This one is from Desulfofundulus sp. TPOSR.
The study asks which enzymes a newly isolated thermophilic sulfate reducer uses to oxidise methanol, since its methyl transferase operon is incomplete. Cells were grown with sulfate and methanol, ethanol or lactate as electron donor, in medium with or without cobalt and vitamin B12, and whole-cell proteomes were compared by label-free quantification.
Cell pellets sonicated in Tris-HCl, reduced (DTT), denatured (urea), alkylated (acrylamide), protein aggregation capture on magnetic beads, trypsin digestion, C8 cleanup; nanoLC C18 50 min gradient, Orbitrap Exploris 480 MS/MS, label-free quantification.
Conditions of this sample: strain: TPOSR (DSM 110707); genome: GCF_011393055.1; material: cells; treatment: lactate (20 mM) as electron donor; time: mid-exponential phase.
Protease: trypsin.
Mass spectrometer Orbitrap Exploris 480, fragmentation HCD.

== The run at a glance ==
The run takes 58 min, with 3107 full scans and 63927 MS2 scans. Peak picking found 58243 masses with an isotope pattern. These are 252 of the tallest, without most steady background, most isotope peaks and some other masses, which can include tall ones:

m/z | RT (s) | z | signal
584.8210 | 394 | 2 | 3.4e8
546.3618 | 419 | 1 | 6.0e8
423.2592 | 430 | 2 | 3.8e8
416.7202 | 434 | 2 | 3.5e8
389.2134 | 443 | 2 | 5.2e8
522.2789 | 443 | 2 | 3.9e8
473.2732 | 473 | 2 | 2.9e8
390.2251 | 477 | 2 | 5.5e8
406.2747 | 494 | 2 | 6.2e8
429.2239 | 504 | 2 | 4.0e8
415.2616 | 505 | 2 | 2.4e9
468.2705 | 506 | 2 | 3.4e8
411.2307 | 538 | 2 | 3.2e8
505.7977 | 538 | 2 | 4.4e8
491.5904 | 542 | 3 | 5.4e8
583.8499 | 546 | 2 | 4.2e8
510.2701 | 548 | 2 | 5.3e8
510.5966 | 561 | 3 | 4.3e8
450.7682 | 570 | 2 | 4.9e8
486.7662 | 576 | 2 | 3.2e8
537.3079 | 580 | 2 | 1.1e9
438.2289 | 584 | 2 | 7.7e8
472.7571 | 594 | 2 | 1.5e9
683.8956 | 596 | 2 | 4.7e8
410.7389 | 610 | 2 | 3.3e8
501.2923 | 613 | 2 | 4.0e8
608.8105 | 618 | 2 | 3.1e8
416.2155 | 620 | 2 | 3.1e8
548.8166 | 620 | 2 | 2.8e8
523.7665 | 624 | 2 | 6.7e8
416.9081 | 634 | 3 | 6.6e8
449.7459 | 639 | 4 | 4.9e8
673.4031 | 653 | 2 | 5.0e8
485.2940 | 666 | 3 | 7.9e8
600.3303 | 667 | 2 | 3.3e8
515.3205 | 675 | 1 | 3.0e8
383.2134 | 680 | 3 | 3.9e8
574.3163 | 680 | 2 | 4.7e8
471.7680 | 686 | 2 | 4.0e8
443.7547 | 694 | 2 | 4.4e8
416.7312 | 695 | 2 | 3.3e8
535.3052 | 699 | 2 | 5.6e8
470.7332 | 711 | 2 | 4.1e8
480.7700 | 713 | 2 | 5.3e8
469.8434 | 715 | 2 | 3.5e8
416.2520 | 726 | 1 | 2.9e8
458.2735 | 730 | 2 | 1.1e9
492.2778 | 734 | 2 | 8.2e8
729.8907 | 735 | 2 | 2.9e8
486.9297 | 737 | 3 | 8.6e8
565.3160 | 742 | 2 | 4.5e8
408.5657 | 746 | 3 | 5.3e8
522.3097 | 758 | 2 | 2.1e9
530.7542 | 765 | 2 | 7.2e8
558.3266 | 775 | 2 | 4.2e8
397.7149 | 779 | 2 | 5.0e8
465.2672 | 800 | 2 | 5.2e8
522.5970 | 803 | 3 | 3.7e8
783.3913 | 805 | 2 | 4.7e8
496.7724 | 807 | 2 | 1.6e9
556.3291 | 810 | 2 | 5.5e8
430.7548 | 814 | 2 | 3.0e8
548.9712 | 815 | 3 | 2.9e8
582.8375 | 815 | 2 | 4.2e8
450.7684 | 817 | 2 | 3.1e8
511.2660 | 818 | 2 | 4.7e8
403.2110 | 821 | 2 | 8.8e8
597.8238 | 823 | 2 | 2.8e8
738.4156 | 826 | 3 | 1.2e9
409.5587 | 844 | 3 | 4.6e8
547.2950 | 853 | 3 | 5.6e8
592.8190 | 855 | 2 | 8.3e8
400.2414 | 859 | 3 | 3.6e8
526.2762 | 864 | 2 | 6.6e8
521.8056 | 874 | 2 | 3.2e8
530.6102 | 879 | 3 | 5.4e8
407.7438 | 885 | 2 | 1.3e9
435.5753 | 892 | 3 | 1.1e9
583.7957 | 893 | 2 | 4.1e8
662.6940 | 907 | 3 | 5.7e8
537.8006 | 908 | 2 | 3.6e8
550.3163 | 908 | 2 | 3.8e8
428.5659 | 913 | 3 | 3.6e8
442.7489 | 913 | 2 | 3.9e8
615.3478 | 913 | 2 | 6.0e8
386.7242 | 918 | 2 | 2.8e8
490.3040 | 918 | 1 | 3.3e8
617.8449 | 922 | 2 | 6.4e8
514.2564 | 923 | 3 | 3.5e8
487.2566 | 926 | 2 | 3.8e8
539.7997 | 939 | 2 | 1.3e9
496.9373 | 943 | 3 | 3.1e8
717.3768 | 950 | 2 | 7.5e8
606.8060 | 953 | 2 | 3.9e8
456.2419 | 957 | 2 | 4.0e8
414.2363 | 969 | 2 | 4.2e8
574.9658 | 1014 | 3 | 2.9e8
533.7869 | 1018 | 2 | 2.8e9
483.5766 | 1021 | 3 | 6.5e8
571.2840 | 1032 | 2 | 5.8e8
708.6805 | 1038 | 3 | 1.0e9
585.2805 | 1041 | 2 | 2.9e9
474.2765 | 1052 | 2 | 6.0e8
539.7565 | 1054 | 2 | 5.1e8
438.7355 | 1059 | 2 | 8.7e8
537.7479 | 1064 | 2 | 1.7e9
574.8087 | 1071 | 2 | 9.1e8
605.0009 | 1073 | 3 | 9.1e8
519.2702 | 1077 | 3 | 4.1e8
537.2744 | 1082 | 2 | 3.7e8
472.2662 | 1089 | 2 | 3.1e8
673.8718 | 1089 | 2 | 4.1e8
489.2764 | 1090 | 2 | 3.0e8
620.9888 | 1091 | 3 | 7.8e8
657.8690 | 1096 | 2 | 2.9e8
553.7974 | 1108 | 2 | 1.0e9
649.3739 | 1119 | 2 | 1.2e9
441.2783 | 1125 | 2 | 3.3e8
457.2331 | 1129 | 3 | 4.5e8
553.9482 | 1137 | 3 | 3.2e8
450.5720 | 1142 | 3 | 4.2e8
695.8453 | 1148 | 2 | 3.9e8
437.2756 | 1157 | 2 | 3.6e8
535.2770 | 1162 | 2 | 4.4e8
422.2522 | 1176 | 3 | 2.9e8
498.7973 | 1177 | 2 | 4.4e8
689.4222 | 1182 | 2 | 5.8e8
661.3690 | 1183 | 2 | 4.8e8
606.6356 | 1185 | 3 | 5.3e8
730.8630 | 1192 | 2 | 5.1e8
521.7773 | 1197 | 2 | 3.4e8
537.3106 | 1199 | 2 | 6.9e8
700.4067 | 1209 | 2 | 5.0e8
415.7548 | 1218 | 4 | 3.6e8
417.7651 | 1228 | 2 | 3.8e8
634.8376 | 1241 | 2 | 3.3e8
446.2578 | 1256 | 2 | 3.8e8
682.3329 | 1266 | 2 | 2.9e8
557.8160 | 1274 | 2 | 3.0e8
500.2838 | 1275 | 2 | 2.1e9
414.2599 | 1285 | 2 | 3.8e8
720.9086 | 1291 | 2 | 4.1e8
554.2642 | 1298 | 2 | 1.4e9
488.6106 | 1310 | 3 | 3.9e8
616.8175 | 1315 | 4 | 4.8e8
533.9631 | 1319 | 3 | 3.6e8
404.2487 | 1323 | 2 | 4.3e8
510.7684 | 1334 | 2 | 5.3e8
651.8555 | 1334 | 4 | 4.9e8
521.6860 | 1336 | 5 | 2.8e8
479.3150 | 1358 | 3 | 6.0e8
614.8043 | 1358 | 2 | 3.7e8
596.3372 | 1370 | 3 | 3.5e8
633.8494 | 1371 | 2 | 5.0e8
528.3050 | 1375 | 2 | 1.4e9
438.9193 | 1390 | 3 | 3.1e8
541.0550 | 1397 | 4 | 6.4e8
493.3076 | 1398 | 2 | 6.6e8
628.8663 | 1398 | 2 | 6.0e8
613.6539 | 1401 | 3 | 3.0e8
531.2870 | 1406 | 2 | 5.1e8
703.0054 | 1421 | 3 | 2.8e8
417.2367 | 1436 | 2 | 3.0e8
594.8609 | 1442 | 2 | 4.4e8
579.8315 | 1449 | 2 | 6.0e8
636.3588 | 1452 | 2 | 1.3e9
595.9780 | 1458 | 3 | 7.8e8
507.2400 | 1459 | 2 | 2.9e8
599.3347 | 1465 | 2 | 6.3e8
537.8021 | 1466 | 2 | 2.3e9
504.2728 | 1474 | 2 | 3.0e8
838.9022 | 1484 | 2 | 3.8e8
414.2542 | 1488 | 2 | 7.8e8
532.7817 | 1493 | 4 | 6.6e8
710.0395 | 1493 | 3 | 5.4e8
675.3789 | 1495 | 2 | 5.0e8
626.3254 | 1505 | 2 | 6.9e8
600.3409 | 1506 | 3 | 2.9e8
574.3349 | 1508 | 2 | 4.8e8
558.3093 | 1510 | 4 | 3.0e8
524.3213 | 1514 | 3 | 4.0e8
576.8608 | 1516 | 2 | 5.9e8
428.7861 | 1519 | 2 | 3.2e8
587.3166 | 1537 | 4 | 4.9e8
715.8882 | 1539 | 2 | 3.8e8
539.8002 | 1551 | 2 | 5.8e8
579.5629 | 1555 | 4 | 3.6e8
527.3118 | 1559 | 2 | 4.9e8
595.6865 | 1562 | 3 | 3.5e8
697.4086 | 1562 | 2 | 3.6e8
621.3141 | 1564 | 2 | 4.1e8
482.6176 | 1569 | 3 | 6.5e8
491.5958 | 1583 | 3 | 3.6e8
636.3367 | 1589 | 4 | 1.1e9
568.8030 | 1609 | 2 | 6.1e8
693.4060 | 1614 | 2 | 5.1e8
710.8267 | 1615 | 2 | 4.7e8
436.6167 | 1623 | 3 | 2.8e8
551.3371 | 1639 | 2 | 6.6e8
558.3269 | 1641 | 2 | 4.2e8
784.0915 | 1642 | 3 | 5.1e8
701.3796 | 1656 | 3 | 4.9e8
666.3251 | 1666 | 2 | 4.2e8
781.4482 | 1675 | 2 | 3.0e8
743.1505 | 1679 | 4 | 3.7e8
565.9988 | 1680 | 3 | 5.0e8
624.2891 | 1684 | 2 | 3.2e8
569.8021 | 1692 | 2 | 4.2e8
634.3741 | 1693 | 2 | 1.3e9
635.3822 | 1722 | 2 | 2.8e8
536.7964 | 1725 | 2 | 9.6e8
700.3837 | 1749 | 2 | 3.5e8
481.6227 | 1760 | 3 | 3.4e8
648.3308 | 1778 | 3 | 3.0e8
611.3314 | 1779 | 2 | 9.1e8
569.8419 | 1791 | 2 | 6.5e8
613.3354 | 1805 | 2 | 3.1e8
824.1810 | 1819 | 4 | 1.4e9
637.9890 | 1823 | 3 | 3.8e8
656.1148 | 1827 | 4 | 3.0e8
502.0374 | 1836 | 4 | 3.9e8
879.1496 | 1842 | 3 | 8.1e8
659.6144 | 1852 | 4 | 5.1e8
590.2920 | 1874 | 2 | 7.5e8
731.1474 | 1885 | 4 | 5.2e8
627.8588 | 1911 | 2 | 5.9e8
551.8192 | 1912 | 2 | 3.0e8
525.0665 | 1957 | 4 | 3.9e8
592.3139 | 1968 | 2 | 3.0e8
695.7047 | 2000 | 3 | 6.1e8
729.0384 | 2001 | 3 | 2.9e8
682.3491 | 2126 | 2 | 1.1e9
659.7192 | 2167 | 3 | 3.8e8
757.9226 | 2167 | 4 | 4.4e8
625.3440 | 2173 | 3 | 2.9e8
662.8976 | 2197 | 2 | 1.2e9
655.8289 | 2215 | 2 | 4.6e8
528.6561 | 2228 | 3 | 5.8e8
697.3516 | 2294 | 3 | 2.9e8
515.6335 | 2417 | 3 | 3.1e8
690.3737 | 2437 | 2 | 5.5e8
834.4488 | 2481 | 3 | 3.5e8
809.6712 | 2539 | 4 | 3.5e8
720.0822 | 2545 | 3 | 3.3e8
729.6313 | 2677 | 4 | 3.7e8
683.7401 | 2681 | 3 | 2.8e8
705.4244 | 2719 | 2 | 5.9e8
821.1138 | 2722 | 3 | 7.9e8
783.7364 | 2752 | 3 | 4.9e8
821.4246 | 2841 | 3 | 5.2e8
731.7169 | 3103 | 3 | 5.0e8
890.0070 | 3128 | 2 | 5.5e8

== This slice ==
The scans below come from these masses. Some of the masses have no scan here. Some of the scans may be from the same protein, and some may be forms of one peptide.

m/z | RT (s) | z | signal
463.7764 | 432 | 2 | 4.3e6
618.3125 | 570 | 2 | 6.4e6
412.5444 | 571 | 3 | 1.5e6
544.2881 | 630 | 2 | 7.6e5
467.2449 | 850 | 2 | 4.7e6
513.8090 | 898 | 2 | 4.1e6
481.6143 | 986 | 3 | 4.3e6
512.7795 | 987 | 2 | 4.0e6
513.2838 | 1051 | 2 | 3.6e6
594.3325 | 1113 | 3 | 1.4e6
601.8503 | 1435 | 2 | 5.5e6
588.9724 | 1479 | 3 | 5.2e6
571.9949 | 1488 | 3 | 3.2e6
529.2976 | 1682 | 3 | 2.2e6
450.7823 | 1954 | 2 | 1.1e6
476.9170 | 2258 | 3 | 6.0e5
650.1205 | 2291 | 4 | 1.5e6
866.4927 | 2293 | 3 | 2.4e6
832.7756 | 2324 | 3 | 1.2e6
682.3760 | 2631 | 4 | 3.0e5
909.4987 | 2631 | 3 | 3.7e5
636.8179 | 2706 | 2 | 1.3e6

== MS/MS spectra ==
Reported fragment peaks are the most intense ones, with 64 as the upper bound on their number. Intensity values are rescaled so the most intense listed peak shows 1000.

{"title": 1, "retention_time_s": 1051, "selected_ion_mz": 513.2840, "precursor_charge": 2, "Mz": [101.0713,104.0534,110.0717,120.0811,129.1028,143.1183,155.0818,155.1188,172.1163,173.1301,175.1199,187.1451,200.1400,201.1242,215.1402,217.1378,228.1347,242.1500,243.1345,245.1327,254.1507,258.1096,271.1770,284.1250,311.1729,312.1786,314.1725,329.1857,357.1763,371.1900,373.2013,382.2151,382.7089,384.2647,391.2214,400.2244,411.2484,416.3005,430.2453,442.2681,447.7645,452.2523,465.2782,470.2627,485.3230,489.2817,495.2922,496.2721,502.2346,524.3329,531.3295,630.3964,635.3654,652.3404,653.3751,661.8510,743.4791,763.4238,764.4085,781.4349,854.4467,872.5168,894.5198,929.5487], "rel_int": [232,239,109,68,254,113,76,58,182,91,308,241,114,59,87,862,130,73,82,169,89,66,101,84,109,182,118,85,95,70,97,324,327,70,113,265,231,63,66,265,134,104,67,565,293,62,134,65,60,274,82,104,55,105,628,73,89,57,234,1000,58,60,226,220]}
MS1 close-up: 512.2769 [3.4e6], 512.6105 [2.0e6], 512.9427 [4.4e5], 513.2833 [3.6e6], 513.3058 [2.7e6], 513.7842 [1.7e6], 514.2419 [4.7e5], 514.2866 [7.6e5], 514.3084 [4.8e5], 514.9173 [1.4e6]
Sequence: MLQELVHR - firm
From: GTP diphosphokinase (SAMN02745219_03271, A0A1M6LXS8, Desulfofundulus thermosubterraneus)
Peak identities:
101.0713,imm(Q)
104.0534,imm(M)
110.0717,imm(H)
175.1199,y1
215.1402,int EL-28
217.1378,a2
242.1500,int LQ
243.1345,int EL
245.1327,b2
258.1096,int QE
312.1786,y2
382.2151,y6-18^2
382.7089,y6-17^2
391.2214,y6^2
411.2484,y3
447.7645,y7^2
470.2627,int QELV
502.2346,b4
524.3329,y4
635.3654,y5-18
653.3751,y5
763.4238,y6-18
764.4085,y6-17
781.4349,y6
894.5198,y7

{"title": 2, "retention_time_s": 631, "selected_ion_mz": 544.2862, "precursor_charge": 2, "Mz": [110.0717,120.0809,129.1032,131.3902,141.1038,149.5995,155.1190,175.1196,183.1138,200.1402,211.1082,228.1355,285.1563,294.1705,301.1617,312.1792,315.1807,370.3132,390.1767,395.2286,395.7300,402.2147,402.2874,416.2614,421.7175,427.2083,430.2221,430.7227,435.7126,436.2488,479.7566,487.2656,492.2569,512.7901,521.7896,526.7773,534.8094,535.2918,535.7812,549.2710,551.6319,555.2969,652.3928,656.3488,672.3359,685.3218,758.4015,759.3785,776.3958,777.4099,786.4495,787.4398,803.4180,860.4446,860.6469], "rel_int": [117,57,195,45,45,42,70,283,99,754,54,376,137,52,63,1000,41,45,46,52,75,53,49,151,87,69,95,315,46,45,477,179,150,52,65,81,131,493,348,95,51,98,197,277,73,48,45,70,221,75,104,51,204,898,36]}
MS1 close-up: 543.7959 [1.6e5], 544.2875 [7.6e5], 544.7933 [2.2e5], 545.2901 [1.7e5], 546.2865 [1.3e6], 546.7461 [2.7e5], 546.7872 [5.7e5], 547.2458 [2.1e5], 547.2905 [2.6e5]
Sequence: NLGFTKDHR - firm
From: Uncharacterized protein (SAMN02745219_03079, A0A1M6L7X1, Desulfofundulus thermosubterraneus)
Peak identities:
110.0717,imm(H)
120.0809,imm(F)
175.1196,y1
200.1402,a2
211.1082,b2-17
228.1355,b2
285.1563,b3
294.1705,y2-18
312.1792,y2
402.2147,y6^2
421.7175,y7-18^2
427.2083,y3
430.7227,y7^2
487.2656,y8^2
555.2969,y4
656.3488,y5
776.3958,b7
803.4180,y6
860.4446,y7

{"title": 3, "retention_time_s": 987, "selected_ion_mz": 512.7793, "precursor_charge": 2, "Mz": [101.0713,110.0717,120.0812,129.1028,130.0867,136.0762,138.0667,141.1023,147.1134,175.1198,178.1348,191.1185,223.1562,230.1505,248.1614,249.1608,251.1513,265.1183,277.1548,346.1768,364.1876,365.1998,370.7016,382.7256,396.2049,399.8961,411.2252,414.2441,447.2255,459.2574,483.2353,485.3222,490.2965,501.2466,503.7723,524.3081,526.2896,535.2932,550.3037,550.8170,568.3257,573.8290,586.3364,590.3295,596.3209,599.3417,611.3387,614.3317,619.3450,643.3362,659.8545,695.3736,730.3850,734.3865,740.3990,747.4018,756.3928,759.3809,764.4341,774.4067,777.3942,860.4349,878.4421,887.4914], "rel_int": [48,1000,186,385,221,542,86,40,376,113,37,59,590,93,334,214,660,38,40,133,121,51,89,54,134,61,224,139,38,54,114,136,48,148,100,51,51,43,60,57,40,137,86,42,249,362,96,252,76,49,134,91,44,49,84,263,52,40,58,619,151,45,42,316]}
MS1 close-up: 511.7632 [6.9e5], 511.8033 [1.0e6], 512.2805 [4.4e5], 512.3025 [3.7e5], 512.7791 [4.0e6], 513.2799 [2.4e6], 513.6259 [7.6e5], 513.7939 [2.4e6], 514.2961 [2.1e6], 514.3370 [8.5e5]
Sequence: HLYSIYTK - firm
From: GTP diphosphokinase (SAMN02745219_03271, A0A1M6LXS8, Desulfofundulus thermosubterraneus)
Peak identities:
110.0717,imm(H)
129.1028,y1-18
130.0867,y1-17
136.0762,imm(Y)
147.1134,y1
223.1562,a2
230.1505,y2-18
248.1614,y2
249.1608,int LY-28
251.1513,b2
265.1183,int YT
277.1548,int LY
346.1768,int LYS-18
364.1876,int LYS
396.2049,b3-18
411.2252,y3
483.2353,b4-18
501.2466,b4
503.7723,parent-18^2
524.3081,y4
586.3364,a5
596.3209,b5-18
611.3387,y5
614.3317,b5
756.3928,y6-18
759.3809,b6-18
774.4067,y6
777.3942,b6
860.4349,b7-18
878.4421,b7
887.4914,y7

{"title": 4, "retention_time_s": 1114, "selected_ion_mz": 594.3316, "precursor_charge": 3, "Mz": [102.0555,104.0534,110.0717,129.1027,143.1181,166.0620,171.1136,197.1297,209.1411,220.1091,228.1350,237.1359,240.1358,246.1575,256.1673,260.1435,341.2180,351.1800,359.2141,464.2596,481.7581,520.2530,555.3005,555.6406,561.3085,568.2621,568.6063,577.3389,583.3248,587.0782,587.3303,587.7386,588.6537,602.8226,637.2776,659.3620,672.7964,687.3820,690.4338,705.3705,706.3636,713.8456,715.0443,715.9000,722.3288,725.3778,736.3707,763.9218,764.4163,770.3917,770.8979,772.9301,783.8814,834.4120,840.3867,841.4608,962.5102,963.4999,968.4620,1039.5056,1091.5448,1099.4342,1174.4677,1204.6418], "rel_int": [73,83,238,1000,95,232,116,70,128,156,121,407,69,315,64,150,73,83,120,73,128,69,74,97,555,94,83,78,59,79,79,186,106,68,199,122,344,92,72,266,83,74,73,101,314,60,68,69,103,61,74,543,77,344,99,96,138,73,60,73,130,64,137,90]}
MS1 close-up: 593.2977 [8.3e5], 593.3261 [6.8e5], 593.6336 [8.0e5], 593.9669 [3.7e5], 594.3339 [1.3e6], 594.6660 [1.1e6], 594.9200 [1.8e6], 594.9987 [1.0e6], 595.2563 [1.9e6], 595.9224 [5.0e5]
Sequence: VHNLLLEKESWREK - firm
From: DNA helicase/exodeoxyribonuclease V, subunit B (SAMN02745219_01957, A0A1M6HA41, Desulfofundulus thermosubterraneus)
Peak identities:
102.0555,imm(E)
110.0717,imm(H)
129.1027,y1-18
209.1411,a2
237.1359,b2
341.2180,int NLL
351.1800,b3
464.2596,b4
481.7581,y7^2
561.3085,y13^3
577.3389,b5
588.6537,parent-17^3
602.8226,y9^2
659.3620,y10^2
690.4338,b6
705.3705,y5
715.9000,y11^2
763.9218,y12-18^2
764.4163,y12-17^2
772.9301,y12^2
834.4120,y6
841.4608,y13^2
962.5102,y7
1091.5448,y8
1204.6418,y9

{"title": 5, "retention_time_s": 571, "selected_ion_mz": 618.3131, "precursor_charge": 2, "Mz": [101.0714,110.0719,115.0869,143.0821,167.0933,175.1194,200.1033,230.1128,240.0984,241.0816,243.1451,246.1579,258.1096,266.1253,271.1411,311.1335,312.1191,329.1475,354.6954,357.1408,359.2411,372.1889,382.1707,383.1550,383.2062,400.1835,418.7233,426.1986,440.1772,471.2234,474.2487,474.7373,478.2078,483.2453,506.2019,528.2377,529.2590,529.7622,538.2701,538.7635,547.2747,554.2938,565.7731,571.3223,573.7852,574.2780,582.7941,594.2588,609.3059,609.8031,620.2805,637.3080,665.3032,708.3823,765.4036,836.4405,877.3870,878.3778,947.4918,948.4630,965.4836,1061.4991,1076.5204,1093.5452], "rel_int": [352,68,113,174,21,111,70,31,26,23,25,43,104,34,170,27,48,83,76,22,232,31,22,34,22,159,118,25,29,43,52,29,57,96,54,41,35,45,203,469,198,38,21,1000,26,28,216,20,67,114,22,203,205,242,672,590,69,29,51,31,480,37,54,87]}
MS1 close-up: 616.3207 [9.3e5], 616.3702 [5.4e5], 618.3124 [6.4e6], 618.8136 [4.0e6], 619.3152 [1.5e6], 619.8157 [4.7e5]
Sequence: AAQEAGHPDLAR - firm
From: DNA helicase/exodeoxyribonuclease V, subunit B (SAMN02745219_01957, A0A1M6HA41, Desulfofundulus thermosubterraneus)
Peak identities:
101.0714,imm(Q)
110.0719,imm(H)
115.0869,a2
143.0821,b2
175.1194,y1
200.1033,int AQ
230.1128,int QE-28
240.0984,int QE-18
243.1451,a3
246.1579,y2
258.1096,int QE
266.1253,int AGH
271.1411,b3
311.1335,int AQE-18
329.1475,int AQE
354.6954,y6^2
359.2411,y3
372.1889,a4
382.1707,b4-18
383.1550,b4-17
383.2062,y7^2
400.1835,b4
418.7233,y8^2
471.2234,b5
474.7373,y9-17^2
483.2453,y9^2
528.2377,b6
538.2701,y10-18^2
538.7635,y10-17^2
547.2747,y10^2
554.2938,y5-17
571.3223,y5
573.7852,y11-18^2
574.2780,y11-17^2
582.7941,y11^2
609.3059,parent-18^2
609.8031,parent-17^2
637.3080,a7
665.3032,b7
708.3823,y6
765.4036,y7
836.4405,y8
877.3870,b9
948.4630,y9-17
965.4836,y9
1061.4991,b11
1076.5204,y10-17
1093.5452,y10

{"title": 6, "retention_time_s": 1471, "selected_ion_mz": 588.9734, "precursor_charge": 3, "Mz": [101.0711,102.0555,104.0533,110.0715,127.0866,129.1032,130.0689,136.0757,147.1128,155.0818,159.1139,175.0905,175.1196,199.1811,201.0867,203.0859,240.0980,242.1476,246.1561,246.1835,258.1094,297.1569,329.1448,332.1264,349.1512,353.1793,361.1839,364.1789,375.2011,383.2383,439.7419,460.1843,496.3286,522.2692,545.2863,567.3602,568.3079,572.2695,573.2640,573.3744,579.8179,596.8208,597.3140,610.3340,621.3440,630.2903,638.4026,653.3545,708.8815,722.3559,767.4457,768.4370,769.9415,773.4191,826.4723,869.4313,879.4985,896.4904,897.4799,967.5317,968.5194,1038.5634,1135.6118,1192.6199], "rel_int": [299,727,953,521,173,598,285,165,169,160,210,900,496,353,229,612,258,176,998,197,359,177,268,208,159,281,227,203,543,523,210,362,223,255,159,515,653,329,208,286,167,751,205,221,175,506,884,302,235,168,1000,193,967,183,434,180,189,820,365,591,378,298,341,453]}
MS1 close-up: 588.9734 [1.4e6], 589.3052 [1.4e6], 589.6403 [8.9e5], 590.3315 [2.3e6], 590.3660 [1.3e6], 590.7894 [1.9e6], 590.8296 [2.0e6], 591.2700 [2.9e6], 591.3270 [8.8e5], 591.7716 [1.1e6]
Sequence: MAEQLGPAAEEAAIHVK - firm
From: Aldehyde:ferredoxin oxidoreductase (SAMN02745219_01404, A0A1M6F8R4, Desulfofundulus thermosubterraneus)
Peak identities:
101.0711,imm(Q)
102.0555,imm(E)
104.0533,imm(M)
110.0715,imm(H)
127.0866,int GP-28
129.1032,y1-18
147.1128,y1
155.0818,int GP
175.0905,a2
201.0867,int AE
203.0859,b2
240.0980,int EQ-18
246.1835,y2
258.1094,int EQ
297.1569,int GPAA
329.1448,int AEQ
332.1264,b3
383.2383,y3
439.7419,y8-18^2
460.1843,b4
496.3286,y4
545.2863,y16^3
567.3602,y5
568.3079,y11^2
573.2640,b5
596.8208,y12^2
630.2903,b6
638.4026,y6
653.3545,y13^2
708.8815,y14-17^2
767.4457,y7
869.4313,b9
896.4904,y8
967.5317,y9
1038.5634,y10
1135.6118,y11
1192.6199,y12

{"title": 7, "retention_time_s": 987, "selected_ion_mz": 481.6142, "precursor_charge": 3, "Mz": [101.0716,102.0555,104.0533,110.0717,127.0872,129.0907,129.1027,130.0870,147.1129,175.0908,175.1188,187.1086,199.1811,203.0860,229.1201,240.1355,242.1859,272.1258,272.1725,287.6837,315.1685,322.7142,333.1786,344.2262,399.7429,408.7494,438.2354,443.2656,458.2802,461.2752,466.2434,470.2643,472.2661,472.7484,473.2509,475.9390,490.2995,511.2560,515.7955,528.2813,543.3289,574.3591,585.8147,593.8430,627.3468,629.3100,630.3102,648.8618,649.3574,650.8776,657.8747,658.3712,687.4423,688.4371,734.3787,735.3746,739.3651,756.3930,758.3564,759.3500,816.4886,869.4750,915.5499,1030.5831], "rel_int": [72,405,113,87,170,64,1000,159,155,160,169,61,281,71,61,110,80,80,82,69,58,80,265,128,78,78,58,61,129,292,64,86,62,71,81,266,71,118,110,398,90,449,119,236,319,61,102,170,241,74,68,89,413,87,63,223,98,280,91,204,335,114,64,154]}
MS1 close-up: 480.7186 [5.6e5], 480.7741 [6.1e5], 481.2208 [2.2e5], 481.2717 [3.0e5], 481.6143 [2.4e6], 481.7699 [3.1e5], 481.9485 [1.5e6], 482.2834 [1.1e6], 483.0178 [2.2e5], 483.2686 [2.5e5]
Sequence: KQGVDVELLKGEK - firm
From: GTP diphosphokinase (SAMN02745219_03271, A0A1M6LXS8, Desulfofundulus thermosubterraneus)
Peak identities:
101.0716,imm(Q)
102.0555,imm(E)
129.1027,y1-18
130.0870,y1-17
147.1129,y1
229.1201,int VE
240.1355,b2-17
242.1859,int LK
272.1258,int GVD
287.6837,y5^2
315.1685,y3-18
333.1786,y3
344.2262,y6^2
399.7429,y7-18^2
408.7494,y7^2
443.2656,y4-18
458.2802,y8^2
461.2752,y4
475.9390,parent-17^3
511.2560,b5-17
515.7955,y9^2
528.2813,b5
574.3591,y5
593.8430,y11^2
627.3468,b6
648.8618,b12^2
649.3574,y12-17^2
657.8747,y12^2
658.3712,y12^2+i
687.4423,y6
739.3651,b7-17
756.3930,b7
816.4886,y7
869.4750,b8
915.5499,y8
1030.5831,y9

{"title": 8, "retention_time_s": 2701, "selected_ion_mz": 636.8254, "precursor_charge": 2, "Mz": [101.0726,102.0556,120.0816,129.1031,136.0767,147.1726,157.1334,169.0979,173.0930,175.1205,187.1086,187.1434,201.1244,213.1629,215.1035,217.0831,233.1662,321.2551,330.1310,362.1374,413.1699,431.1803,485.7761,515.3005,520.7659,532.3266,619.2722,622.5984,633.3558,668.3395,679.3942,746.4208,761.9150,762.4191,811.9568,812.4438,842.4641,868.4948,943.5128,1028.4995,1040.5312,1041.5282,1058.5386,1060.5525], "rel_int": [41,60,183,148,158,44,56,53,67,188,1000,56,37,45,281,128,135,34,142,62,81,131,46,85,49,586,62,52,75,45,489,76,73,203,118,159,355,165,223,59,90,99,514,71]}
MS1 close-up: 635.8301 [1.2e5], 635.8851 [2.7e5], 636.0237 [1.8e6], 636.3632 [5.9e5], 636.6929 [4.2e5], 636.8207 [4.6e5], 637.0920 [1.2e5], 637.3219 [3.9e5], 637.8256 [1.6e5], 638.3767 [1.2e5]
Sequence: DVDTYFPLFR - good
From: DNA helicase/exodeoxyribonuclease V, subunit B (SAMN02745219_01957, A0A1M6HA41, Desulfofundulus thermosubterraneus)
Peak identities:
120.0816,imm(F)
136.0767,imm(Y)
175.1205,y1
187.1086,a2
215.1035,b2
217.0831,int DT
330.1310,b3
413.1699,b4-18
431.1803,b4
515.3005,y4-17
520.7659,y8-18^2
532.3266,y4
679.3942,y5
842.4641,y6
943.5128,y7
1040.5312,y8-18
1041.5282,y8-17
1058.5386,y8

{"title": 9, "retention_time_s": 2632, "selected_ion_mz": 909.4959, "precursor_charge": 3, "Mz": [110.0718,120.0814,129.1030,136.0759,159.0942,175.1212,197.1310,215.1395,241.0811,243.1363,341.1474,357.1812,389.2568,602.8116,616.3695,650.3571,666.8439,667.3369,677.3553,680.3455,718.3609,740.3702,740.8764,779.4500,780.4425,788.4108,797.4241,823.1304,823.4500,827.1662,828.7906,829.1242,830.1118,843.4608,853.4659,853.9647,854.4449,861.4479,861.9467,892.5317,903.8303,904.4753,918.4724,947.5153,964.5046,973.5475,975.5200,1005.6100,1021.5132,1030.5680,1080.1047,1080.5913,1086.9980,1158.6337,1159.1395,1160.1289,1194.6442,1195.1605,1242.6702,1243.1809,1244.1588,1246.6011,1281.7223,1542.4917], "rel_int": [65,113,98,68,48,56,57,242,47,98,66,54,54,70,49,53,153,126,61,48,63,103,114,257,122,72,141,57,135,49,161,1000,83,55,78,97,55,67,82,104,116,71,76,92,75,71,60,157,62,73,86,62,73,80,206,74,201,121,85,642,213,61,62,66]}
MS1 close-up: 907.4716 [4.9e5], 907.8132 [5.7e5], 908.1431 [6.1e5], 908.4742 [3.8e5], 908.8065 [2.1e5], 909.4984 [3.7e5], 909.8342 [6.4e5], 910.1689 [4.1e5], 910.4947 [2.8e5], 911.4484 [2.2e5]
Sequence: ELPAGTVDRLHQEQFLIYQVLTR - good
From: DNA helicase/exodeoxyribonuclease V, subunit B (SAMN02745219_01957, A0A1M6HA41, Desulfofundulus thermosubterraneus)
Peak identities:
110.0718,imm(H)
120.0814,imm(F)
136.0759,imm(Y)
175.1212,y1
215.1395,a2
243.1363,b2
389.2568,y3
616.3695,y5
650.3571,b7-18
779.4500,y6
828.7906,y21^3
861.4479,b15^2
861.9467,b15^2+i
892.5317,y7
903.8303,parent-17^3
1005.6100,y8
1158.6337,y19^2
1159.1395,y19^2+i
1242.6702,y21^2

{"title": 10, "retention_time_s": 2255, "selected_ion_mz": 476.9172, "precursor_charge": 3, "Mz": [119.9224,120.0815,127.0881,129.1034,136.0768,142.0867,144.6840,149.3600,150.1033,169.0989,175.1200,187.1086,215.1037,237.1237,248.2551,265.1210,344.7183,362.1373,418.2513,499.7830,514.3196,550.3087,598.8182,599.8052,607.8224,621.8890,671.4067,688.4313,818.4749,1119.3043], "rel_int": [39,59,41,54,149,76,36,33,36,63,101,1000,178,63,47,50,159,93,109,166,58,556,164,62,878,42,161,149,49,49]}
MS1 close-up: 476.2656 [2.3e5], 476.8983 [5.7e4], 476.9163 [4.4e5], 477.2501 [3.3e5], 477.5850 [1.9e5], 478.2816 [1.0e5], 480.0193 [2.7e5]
Against scan 8, the neutral mass is about 156.09 Da heavier. Recurring here: that scan's b2 and y1. Moved by the same mass: scan 8's y4 to 688.4313 (y5 here).
Sequence: DVDTYFPLFRR - firm
From: DNA helicase/exodeoxyribonuclease V, subunit B (SAMN02745219_01957, A0A1M6HA41, Desulfofundulus thermosubterraneus)
Peak identities:
120.0815,imm(F)
136.0768,imm(Y)
175.1200,y1
187.1086,a2
215.1037,b2
237.1237,int TY-28
265.1210,int TY
344.7183,y5^2
418.2513,y6^2
499.7830,y7^2
514.3196,int PLFR
550.3087,y8^2
598.8182,y9-18^2
607.8224,y9^2
671.4067,y5-17
688.4313,y5
818.4749,y6-17

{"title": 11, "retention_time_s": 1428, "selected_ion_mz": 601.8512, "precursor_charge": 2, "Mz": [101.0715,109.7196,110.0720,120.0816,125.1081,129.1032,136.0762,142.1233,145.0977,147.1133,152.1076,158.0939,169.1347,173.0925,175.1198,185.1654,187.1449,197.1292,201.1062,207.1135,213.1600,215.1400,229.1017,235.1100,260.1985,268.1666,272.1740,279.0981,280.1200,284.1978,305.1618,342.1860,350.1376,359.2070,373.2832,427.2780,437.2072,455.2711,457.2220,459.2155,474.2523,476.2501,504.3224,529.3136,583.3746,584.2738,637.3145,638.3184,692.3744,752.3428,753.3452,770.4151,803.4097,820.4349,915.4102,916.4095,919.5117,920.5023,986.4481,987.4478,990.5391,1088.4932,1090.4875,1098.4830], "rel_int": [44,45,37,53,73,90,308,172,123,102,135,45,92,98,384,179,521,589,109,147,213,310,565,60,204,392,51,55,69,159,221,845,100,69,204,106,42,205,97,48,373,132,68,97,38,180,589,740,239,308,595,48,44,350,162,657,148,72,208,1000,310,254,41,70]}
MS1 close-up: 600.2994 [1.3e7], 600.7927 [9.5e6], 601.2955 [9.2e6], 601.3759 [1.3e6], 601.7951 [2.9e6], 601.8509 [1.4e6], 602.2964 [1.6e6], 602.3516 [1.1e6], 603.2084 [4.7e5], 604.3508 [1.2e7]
Sequence: VLAVQYAVSPR - firm
From: Aldehyde:ferredoxin oxidoreductase (SAMN02745219_01404, A0A1M6F8R4, Desulfofundulus thermosubterraneus)
Peak identities:
101.0715,imm(Q)
136.0762,imm(Y)
158.0939,y1-17
175.1198,y1
185.1654,a2
213.1600,b2
272.1740,y2
284.1978,b3
359.2070,y3
529.3136,y5
692.3744,y6
803.4097,y7-17
820.4349,y7
919.5117,y8
990.5391,y9

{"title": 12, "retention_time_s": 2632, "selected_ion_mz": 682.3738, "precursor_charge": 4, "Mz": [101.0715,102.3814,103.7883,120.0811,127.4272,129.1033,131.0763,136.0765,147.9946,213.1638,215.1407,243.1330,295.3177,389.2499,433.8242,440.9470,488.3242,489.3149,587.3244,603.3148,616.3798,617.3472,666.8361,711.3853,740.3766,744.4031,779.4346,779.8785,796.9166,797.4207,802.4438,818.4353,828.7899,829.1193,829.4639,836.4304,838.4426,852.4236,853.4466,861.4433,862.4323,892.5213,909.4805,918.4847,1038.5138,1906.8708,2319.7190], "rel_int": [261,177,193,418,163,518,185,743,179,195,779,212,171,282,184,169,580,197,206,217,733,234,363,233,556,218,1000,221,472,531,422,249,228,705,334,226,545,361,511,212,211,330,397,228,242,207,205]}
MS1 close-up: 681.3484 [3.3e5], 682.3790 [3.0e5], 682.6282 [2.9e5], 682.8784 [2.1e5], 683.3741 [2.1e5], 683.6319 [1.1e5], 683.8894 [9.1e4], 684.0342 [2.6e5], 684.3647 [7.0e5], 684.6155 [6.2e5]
The same neutral mass as scan 9, in a different charge state and at about the same time. The peaks in common include that scan's b2, b15^2, y3, y5, y6, y7 and y21^3.
Sequence: ELPAGTVDRLHQEQFLIYQVLTR - good
From: DNA helicase/exodeoxyribonuclease V, subunit B (SAMN02745219_01957, A0A1M6HA41, Desulfofundulus thermosubterraneus)
Peak identities:
101.0715,imm(Q)
120.0811,imm(F)
136.0765,imm(Y)
215.1407,a2
243.1330,b2
389.2499,y3
488.3242,y4
616.3798,y5
779.4346,y6
828.7899,y21^3
852.4236,b15-18^2
861.4433,b15^2
892.5213,y7
909.4805,b16-17^2

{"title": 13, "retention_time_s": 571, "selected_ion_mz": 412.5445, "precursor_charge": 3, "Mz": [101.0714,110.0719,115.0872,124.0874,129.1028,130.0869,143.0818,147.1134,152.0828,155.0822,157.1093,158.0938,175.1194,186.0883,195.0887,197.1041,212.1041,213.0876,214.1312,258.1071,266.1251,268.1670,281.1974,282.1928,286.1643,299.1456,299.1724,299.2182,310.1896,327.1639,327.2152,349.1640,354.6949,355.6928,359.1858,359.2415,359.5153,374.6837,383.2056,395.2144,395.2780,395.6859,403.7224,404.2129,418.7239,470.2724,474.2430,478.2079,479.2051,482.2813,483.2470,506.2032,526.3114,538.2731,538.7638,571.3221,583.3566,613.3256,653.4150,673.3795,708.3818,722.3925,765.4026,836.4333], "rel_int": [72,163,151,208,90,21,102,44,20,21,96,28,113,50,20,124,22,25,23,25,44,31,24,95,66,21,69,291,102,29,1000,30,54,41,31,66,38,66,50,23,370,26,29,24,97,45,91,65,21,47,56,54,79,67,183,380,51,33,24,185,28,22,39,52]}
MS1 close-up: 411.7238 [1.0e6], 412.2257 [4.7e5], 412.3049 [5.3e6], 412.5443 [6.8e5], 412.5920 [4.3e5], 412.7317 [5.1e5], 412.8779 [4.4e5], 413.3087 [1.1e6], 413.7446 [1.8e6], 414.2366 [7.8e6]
Same neutral mass as scan 5, in a different charge state and at about the same time. Recurring here: that scan's y5, y6, y6^2, y7, y7^2, y8, y8^2 and y9^2.
Sequence: AAQEAGHPDLAR - firm
From: DNA helicase/exodeoxyribonuclease V, subunit B (SAMN02745219_01957, A0A1M6HA41, Desulfofundulus thermosubterraneus)
Peak identities:
101.0714,imm(Q)
110.0719,imm(H)
115.0872,a2
143.0818,b2
157.1093,y1-18
158.0938,y1-17
175.1194,y1
258.1071,int EAG
266.1251,int AGH
286.1643,y5^2
354.6949,y6^2
359.2415,y3
383.2056,y7^2
418.7239,y8^2
474.2430,y9-18^2
483.2470,y9^2
538.2731,y10-18^2
538.7638,y10-17^2
571.3221,y5
708.3818,y6
765.4026,y7
836.4333,y8

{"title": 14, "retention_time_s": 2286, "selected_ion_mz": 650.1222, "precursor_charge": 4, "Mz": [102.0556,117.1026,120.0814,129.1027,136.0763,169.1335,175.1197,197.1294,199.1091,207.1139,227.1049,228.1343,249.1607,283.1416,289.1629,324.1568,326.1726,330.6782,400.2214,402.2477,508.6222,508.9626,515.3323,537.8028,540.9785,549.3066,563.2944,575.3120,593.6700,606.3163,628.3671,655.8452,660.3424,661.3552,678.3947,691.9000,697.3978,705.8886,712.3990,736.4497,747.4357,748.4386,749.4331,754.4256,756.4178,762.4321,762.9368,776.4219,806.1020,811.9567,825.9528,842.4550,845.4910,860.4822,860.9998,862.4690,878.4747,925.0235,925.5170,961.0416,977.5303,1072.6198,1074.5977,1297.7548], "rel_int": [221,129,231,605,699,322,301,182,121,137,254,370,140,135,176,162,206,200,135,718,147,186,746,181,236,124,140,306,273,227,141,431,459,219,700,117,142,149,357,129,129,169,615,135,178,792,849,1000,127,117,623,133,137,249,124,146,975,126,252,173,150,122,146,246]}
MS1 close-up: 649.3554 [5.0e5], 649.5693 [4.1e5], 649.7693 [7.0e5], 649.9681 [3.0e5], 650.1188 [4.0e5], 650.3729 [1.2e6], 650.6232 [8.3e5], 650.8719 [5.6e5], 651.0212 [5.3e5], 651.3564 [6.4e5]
Sequence: VQEGRPIKYLLPEPVEAYILNR - firm
From: Probable nicotinate-nucleotide adenylyltransferase (nadD, A0A1M6FHK6, Desulfofundulus thermosubterraneus)
Peak identities:
102.0556,imm(E)
136.0763,imm(Y)
169.1335,int PV-28
175.1197,y1
197.1294,int PV
199.1091,int PE-28
227.1049,int PE
228.1343,b2
289.1629,y2
324.1568,int PEP
326.1726,int EPV
402.2477,y3
508.6222,b13^3
515.3323,y4
537.8028,y9^2
540.9785,b14^3
678.3947,y5
749.4331,y6
762.4321,b13^2
762.9368,b13^2+i
878.4747,y7
925.0235,b16^2
925.5170,b16^2+i
1074.5977,y9

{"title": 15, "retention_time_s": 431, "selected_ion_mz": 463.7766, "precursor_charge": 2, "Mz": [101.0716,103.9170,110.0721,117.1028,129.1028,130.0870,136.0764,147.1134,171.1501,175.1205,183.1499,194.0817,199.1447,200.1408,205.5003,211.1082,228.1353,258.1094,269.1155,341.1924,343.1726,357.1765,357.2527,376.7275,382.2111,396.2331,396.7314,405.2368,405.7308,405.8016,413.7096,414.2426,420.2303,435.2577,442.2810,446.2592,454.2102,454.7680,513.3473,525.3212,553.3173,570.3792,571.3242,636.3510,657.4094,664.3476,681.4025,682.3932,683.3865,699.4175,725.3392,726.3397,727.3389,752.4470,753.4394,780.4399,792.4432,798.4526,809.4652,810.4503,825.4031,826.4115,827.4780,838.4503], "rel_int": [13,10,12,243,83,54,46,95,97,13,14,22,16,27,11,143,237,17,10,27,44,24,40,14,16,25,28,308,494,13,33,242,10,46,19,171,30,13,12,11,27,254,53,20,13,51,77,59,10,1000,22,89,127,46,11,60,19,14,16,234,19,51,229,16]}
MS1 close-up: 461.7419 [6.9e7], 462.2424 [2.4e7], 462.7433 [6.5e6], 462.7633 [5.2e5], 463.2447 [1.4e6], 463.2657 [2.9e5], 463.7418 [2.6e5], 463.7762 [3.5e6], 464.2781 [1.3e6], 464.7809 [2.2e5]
Sequence: VQEGRPIK - firm
From: Probable nicotinate-nucleotide adenylyltransferase (nadD, A0A1M6FHK6, Desulfofundulus thermosubterraneus)
Peak identities:
101.0716,imm(Q)
129.1028,y1-18
130.0870,y1-17
147.1134,y1
200.1408,a2
211.1082,b2-17
228.1353,b2
258.1094,int QE
343.1726,int EGR
357.1765,b3
357.2527,y3
382.2111,b7-17^2
405.2368,y7-18^2
405.7308,y7-17^2
414.2426,y7^2
454.7680,parent-18^2
570.3792,y5
681.4025,y6-18
682.3932,y6-17
699.4175,y6
752.4470,a7
780.4399,b7
809.4652,y7-18
810.4503,y7-17
827.4780,y7

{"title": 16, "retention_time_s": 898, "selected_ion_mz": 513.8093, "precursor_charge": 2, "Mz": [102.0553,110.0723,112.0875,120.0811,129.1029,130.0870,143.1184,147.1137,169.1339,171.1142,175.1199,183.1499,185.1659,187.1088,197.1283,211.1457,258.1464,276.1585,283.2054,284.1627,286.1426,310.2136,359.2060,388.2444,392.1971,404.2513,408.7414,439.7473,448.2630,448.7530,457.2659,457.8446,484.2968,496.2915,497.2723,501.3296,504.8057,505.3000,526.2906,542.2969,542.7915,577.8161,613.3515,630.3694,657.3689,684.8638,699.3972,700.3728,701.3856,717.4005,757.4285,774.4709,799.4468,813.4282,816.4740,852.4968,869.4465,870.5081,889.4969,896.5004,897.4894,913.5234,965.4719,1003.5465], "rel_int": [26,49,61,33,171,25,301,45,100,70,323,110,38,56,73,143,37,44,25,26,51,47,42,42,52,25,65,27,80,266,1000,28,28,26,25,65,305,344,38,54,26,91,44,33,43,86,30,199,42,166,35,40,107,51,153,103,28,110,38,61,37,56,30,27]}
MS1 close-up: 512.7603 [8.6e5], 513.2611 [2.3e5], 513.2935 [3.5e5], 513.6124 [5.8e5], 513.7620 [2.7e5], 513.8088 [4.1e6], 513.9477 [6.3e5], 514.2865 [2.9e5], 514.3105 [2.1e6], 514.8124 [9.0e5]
Sequence: LPVSELGRR - firm
From: DNA helicase/exodeoxyribonuclease V, subunit B (SAMN02745219_01957, A0A1M6HA41, Desulfofundulus thermosubterraneus)
Peak identities:
102.0553,imm(E)
112.0875,imm(R-17)
143.1184,int LG-28
169.1339,int PV-28
171.1142,int LG
175.1199,y1
183.1499,a2
187.1088,int VS
197.1283,int PV
211.1457,b2
284.1627,int PVS
310.2136,b3
359.2060,y6^2
388.2444,y3
408.7414,y7^2
448.2630,y8-18^2
448.7530,y8-17^2
457.2659,y8^2
484.2968,y4-17
501.3296,y4
504.8057,parent-18^2
505.3000,parent-17^2
526.2906,b5
613.3515,y5-17
630.3694,y5
699.3972,y6-18
700.3728,y6-17
717.4005,y6
799.4468,y7-17
816.4740,y7
852.4968,b8
896.5004,y8-17
913.5234,y8

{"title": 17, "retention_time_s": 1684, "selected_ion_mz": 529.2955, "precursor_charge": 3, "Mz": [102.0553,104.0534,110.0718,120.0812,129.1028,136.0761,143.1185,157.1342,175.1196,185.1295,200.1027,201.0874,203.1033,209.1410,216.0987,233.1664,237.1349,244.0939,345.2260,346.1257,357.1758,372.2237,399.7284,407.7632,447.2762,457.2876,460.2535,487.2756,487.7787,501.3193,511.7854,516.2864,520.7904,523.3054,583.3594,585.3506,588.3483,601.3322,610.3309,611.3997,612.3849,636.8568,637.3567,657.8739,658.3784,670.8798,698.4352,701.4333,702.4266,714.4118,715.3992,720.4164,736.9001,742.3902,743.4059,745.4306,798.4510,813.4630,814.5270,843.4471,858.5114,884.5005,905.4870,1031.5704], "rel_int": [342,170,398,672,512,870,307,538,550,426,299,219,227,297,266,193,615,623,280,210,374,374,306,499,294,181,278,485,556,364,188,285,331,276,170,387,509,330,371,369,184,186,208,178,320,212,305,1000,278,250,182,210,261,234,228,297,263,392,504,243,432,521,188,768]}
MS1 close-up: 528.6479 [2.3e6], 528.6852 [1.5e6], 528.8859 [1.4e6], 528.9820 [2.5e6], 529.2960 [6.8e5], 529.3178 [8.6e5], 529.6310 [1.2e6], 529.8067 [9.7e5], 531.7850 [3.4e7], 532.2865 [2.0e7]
Sequence: LAEAGIFADIQGRPK - firm
From: GTP diphosphokinase (SAMN02745219_03271, A0A1M6LXS8, Desulfofundulus thermosubterraneus)
Peak identities:
102.0553,imm(E)
120.0812,imm(F)
129.1028,y1-18
157.1342,a2
185.1295,b2
457.2876,y4
516.2864,y9^2
585.3506,y5
636.8568,y12^2
637.3567,y12^2+i
698.4352,y6
736.9001,y14^2
813.4630,y7
884.5005,y8
1031.5704,y9

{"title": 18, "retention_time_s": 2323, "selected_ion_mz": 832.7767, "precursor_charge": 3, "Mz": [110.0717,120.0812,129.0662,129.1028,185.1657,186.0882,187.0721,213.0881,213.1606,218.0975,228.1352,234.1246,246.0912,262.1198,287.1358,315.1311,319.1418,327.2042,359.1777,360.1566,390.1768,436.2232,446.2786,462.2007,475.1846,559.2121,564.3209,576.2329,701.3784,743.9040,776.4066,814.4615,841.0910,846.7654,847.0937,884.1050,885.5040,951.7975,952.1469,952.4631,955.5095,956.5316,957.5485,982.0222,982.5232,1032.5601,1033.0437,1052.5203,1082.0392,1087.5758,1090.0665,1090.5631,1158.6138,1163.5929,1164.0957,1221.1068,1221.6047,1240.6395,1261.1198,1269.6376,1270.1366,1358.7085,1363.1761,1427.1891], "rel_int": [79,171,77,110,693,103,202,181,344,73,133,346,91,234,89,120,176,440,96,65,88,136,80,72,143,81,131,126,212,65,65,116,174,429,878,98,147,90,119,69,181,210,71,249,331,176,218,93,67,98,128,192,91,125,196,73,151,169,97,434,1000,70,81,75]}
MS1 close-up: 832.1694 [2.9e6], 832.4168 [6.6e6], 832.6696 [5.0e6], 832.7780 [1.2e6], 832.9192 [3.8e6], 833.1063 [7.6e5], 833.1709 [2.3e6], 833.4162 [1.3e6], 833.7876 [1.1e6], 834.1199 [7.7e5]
Sequence: not identified

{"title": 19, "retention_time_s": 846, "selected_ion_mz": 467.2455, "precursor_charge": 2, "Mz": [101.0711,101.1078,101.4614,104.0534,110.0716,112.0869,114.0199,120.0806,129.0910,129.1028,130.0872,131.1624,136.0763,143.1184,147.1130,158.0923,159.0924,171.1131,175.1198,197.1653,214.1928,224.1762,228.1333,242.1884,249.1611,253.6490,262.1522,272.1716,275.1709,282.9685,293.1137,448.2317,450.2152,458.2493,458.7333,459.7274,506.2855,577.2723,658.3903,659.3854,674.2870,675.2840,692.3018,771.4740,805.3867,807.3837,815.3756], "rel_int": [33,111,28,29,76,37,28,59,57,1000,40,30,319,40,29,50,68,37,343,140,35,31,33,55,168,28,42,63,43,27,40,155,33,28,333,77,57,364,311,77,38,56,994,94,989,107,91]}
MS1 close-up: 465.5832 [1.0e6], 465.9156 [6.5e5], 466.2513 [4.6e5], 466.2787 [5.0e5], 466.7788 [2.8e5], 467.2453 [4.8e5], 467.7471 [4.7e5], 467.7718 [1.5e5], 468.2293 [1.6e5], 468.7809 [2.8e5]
Sequence: none found

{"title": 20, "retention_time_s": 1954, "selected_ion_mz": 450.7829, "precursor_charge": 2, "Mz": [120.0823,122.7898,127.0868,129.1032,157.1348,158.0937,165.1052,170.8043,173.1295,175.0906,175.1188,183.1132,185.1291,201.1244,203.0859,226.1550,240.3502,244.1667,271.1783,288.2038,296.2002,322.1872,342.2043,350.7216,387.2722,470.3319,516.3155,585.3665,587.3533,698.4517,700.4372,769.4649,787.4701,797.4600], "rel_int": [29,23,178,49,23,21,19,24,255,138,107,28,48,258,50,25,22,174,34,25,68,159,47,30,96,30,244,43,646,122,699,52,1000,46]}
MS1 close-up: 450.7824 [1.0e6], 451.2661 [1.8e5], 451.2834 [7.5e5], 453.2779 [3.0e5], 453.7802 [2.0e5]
Sequence: ISLAEVLR - firm
From: Uncharacterized protein (SAMN02745219_03079, A0A1M6L7X1, Desulfofundulus thermosubterraneus)
Peak identities:
157.1348,int LA-28
158.0937,y1-17
173.1295,a2
175.1188,y1
183.1132,b2-18
185.1291,int LA
201.1244,b2
271.1783,y2-17
288.2038,y2
296.2002,b3-18
342.2043,int EVL
350.7216,y6^2
387.2722,y3
516.3155,y4
587.3533,y5
700.4372,y6
769.4649,y7-18
787.4701,y7

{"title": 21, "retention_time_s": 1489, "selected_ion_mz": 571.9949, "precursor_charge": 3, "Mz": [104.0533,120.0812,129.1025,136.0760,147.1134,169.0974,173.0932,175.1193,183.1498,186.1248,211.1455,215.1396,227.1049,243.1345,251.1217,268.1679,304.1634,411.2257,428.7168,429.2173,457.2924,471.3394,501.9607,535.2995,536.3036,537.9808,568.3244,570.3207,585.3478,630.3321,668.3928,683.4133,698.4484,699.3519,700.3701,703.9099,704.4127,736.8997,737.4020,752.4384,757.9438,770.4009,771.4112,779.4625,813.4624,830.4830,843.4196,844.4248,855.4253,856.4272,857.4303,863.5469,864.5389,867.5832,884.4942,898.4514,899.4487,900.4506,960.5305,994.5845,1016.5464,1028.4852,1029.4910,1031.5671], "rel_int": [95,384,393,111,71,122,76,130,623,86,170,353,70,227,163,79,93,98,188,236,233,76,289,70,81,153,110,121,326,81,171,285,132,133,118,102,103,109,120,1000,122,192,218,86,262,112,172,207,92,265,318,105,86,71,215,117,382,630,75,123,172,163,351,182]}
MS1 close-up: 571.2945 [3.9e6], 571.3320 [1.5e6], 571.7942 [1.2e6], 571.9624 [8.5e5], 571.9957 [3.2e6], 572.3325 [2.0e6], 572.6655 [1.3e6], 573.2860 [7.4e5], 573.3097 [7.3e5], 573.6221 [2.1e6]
Against scan 17, this peptide measures about 128.10 Da heavier. Recurring here: scan 17's y4, y5, y7, y8, y9 and y14^2.
Sequence: KLAEAGIFADIQGRPK - firm
From: GTP diphosphokinase (SAMN02745219_03271, A0A1M6LXS8, Desulfofundulus thermosubterraneus)
Peak identities:
120.0812,imm(F)
129.1025,y1-18
147.1134,y1
457.2924,y4
568.3244,y5-17
570.3207,b6
585.3478,y5
683.4133,b7
736.8997,y14^2
737.4020,y14^2+i
813.4624,y7
830.4830,b8
884.4942,y8
1016.5464,b10
1031.5671,y9

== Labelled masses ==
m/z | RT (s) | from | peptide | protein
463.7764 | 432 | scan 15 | VQEGRPIK | nadD
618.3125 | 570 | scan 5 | AAQEAGHPDLAR | DNA helicase/exodeoxyribonuclease V, subunit B (A0A1M6HA41)
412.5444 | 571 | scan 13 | AAQEAGHPDLAR | DNA helicase/exodeoxyribonuclease V, subunit B (A0A1M6HA41)
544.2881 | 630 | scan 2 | NLGFTKDHR | Uncharacterized protein (A0A1M6L7X1)
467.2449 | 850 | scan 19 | unknown | -
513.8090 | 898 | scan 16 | LPVSELGRR | DNA helicase/exodeoxyribonuclease V, subunit B (A0A1M6HA41)
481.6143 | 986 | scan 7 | KQGVDVELLKGEK | GTP diphosphokinase (A0A1M6LXS8)
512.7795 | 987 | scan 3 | HLYSIYTK | GTP diphosphokinase (A0A1M6LXS8)
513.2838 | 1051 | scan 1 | MLQELVHR | GTP diphosphokinase (A0A1M6LXS8)
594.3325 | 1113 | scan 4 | VHNLLLEKESWREK | DNA helicase/exodeoxyribonuclease V, subunit B (A0A1M6HA41)
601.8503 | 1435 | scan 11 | VLAVQYAVSPR | Aldehyde:ferredoxin oxidoreductase (A0A1M6F8R4)
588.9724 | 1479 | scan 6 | MAEQLGPAAEEAAIHVK | Aldehyde:ferredoxin oxidoreductase (A0A1M6F8R4)
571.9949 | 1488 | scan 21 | KLAEAGIFADIQGRPK | GTP diphosphokinase (A0A1M6LXS8)
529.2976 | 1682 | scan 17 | LAEAGIFADIQGRPK | GTP diphosphokinase (A0A1M6LXS8)
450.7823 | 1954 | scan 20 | ISLAEVLR | Uncharacterized protein (A0A1M6L7X1)
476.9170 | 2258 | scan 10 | DVDTYFPLFRR | DNA helicase/exodeoxyribonuclease V, subunit B (A0A1M6HA41)
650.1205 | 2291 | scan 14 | VQEGRPIKYLLPEPVEAYILNR | nadD
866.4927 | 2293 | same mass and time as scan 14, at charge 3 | VQEGRPIKYLLPEPVEAYILNR | nadD
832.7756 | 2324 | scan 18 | unknown | -
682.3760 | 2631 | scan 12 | ELPAGTVDRLHQEQFLIYQVLTR | DNA helicase/exodeoxyribonuclease V, subunit B (A0A1M6HA41)
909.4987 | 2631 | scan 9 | ELPAGTVDRLHQEQFLIYQVLTR | DNA helicase/exodeoxyribonuclease V, subunit B (A0A1M6HA41)
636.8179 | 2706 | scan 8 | DVDTYFPLFR | DNA helicase/exodeoxyribonuclease V, subunit B (A0A1M6HA41)

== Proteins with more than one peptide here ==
- Scans 1, 3, 7, 17 and 21: 5 peptides of GTP diphosphokinase (SAMN02745219_03271, A0A1M6LXS8, Desulfofundulus thermosubterraneus). These scans cover residues 14-21, 234-257 and 507-519 of its 728 residues.
- Scans 2 and 20: 2 peptides of Uncharacterized protein (SAMN02745219_03079, A0A1M6L7X1, Desulfofundulus thermosubterraneus). These scans cover residues 166-173 and 291-299 of its 355 residues.
- Scans 4, 5, 8, 9, 10, 12, 13 and 16: 6 peptides of DNA helicase/exodeoxyribonuclease V, subunit B (SAMN02745219_01957, A0A1M6HA41, Desulfofundulus thermosubterraneus). These scans cover residues 82-90, 342-352, 515-526, 634-656 and 740-753 of its 1203 residues.
- Scans 6 and 11: 2 peptides of Aldehyde:ferredoxin oxidoreductase (SAMN02745219_01404, A0A1M6F8R4, Desulfofundulus thermosubterraneus). These scans cover residues 408-424 and 439-449 of its 627 residues.
- Scans 14 and 15: 2 peptides of Probable nicotinate-nucleotide adenylyltransferase (nadD, A0A1M6FHK6, Desulfofundulus thermosubterraneus). These scans cover residues 179-200 of its 204 residues.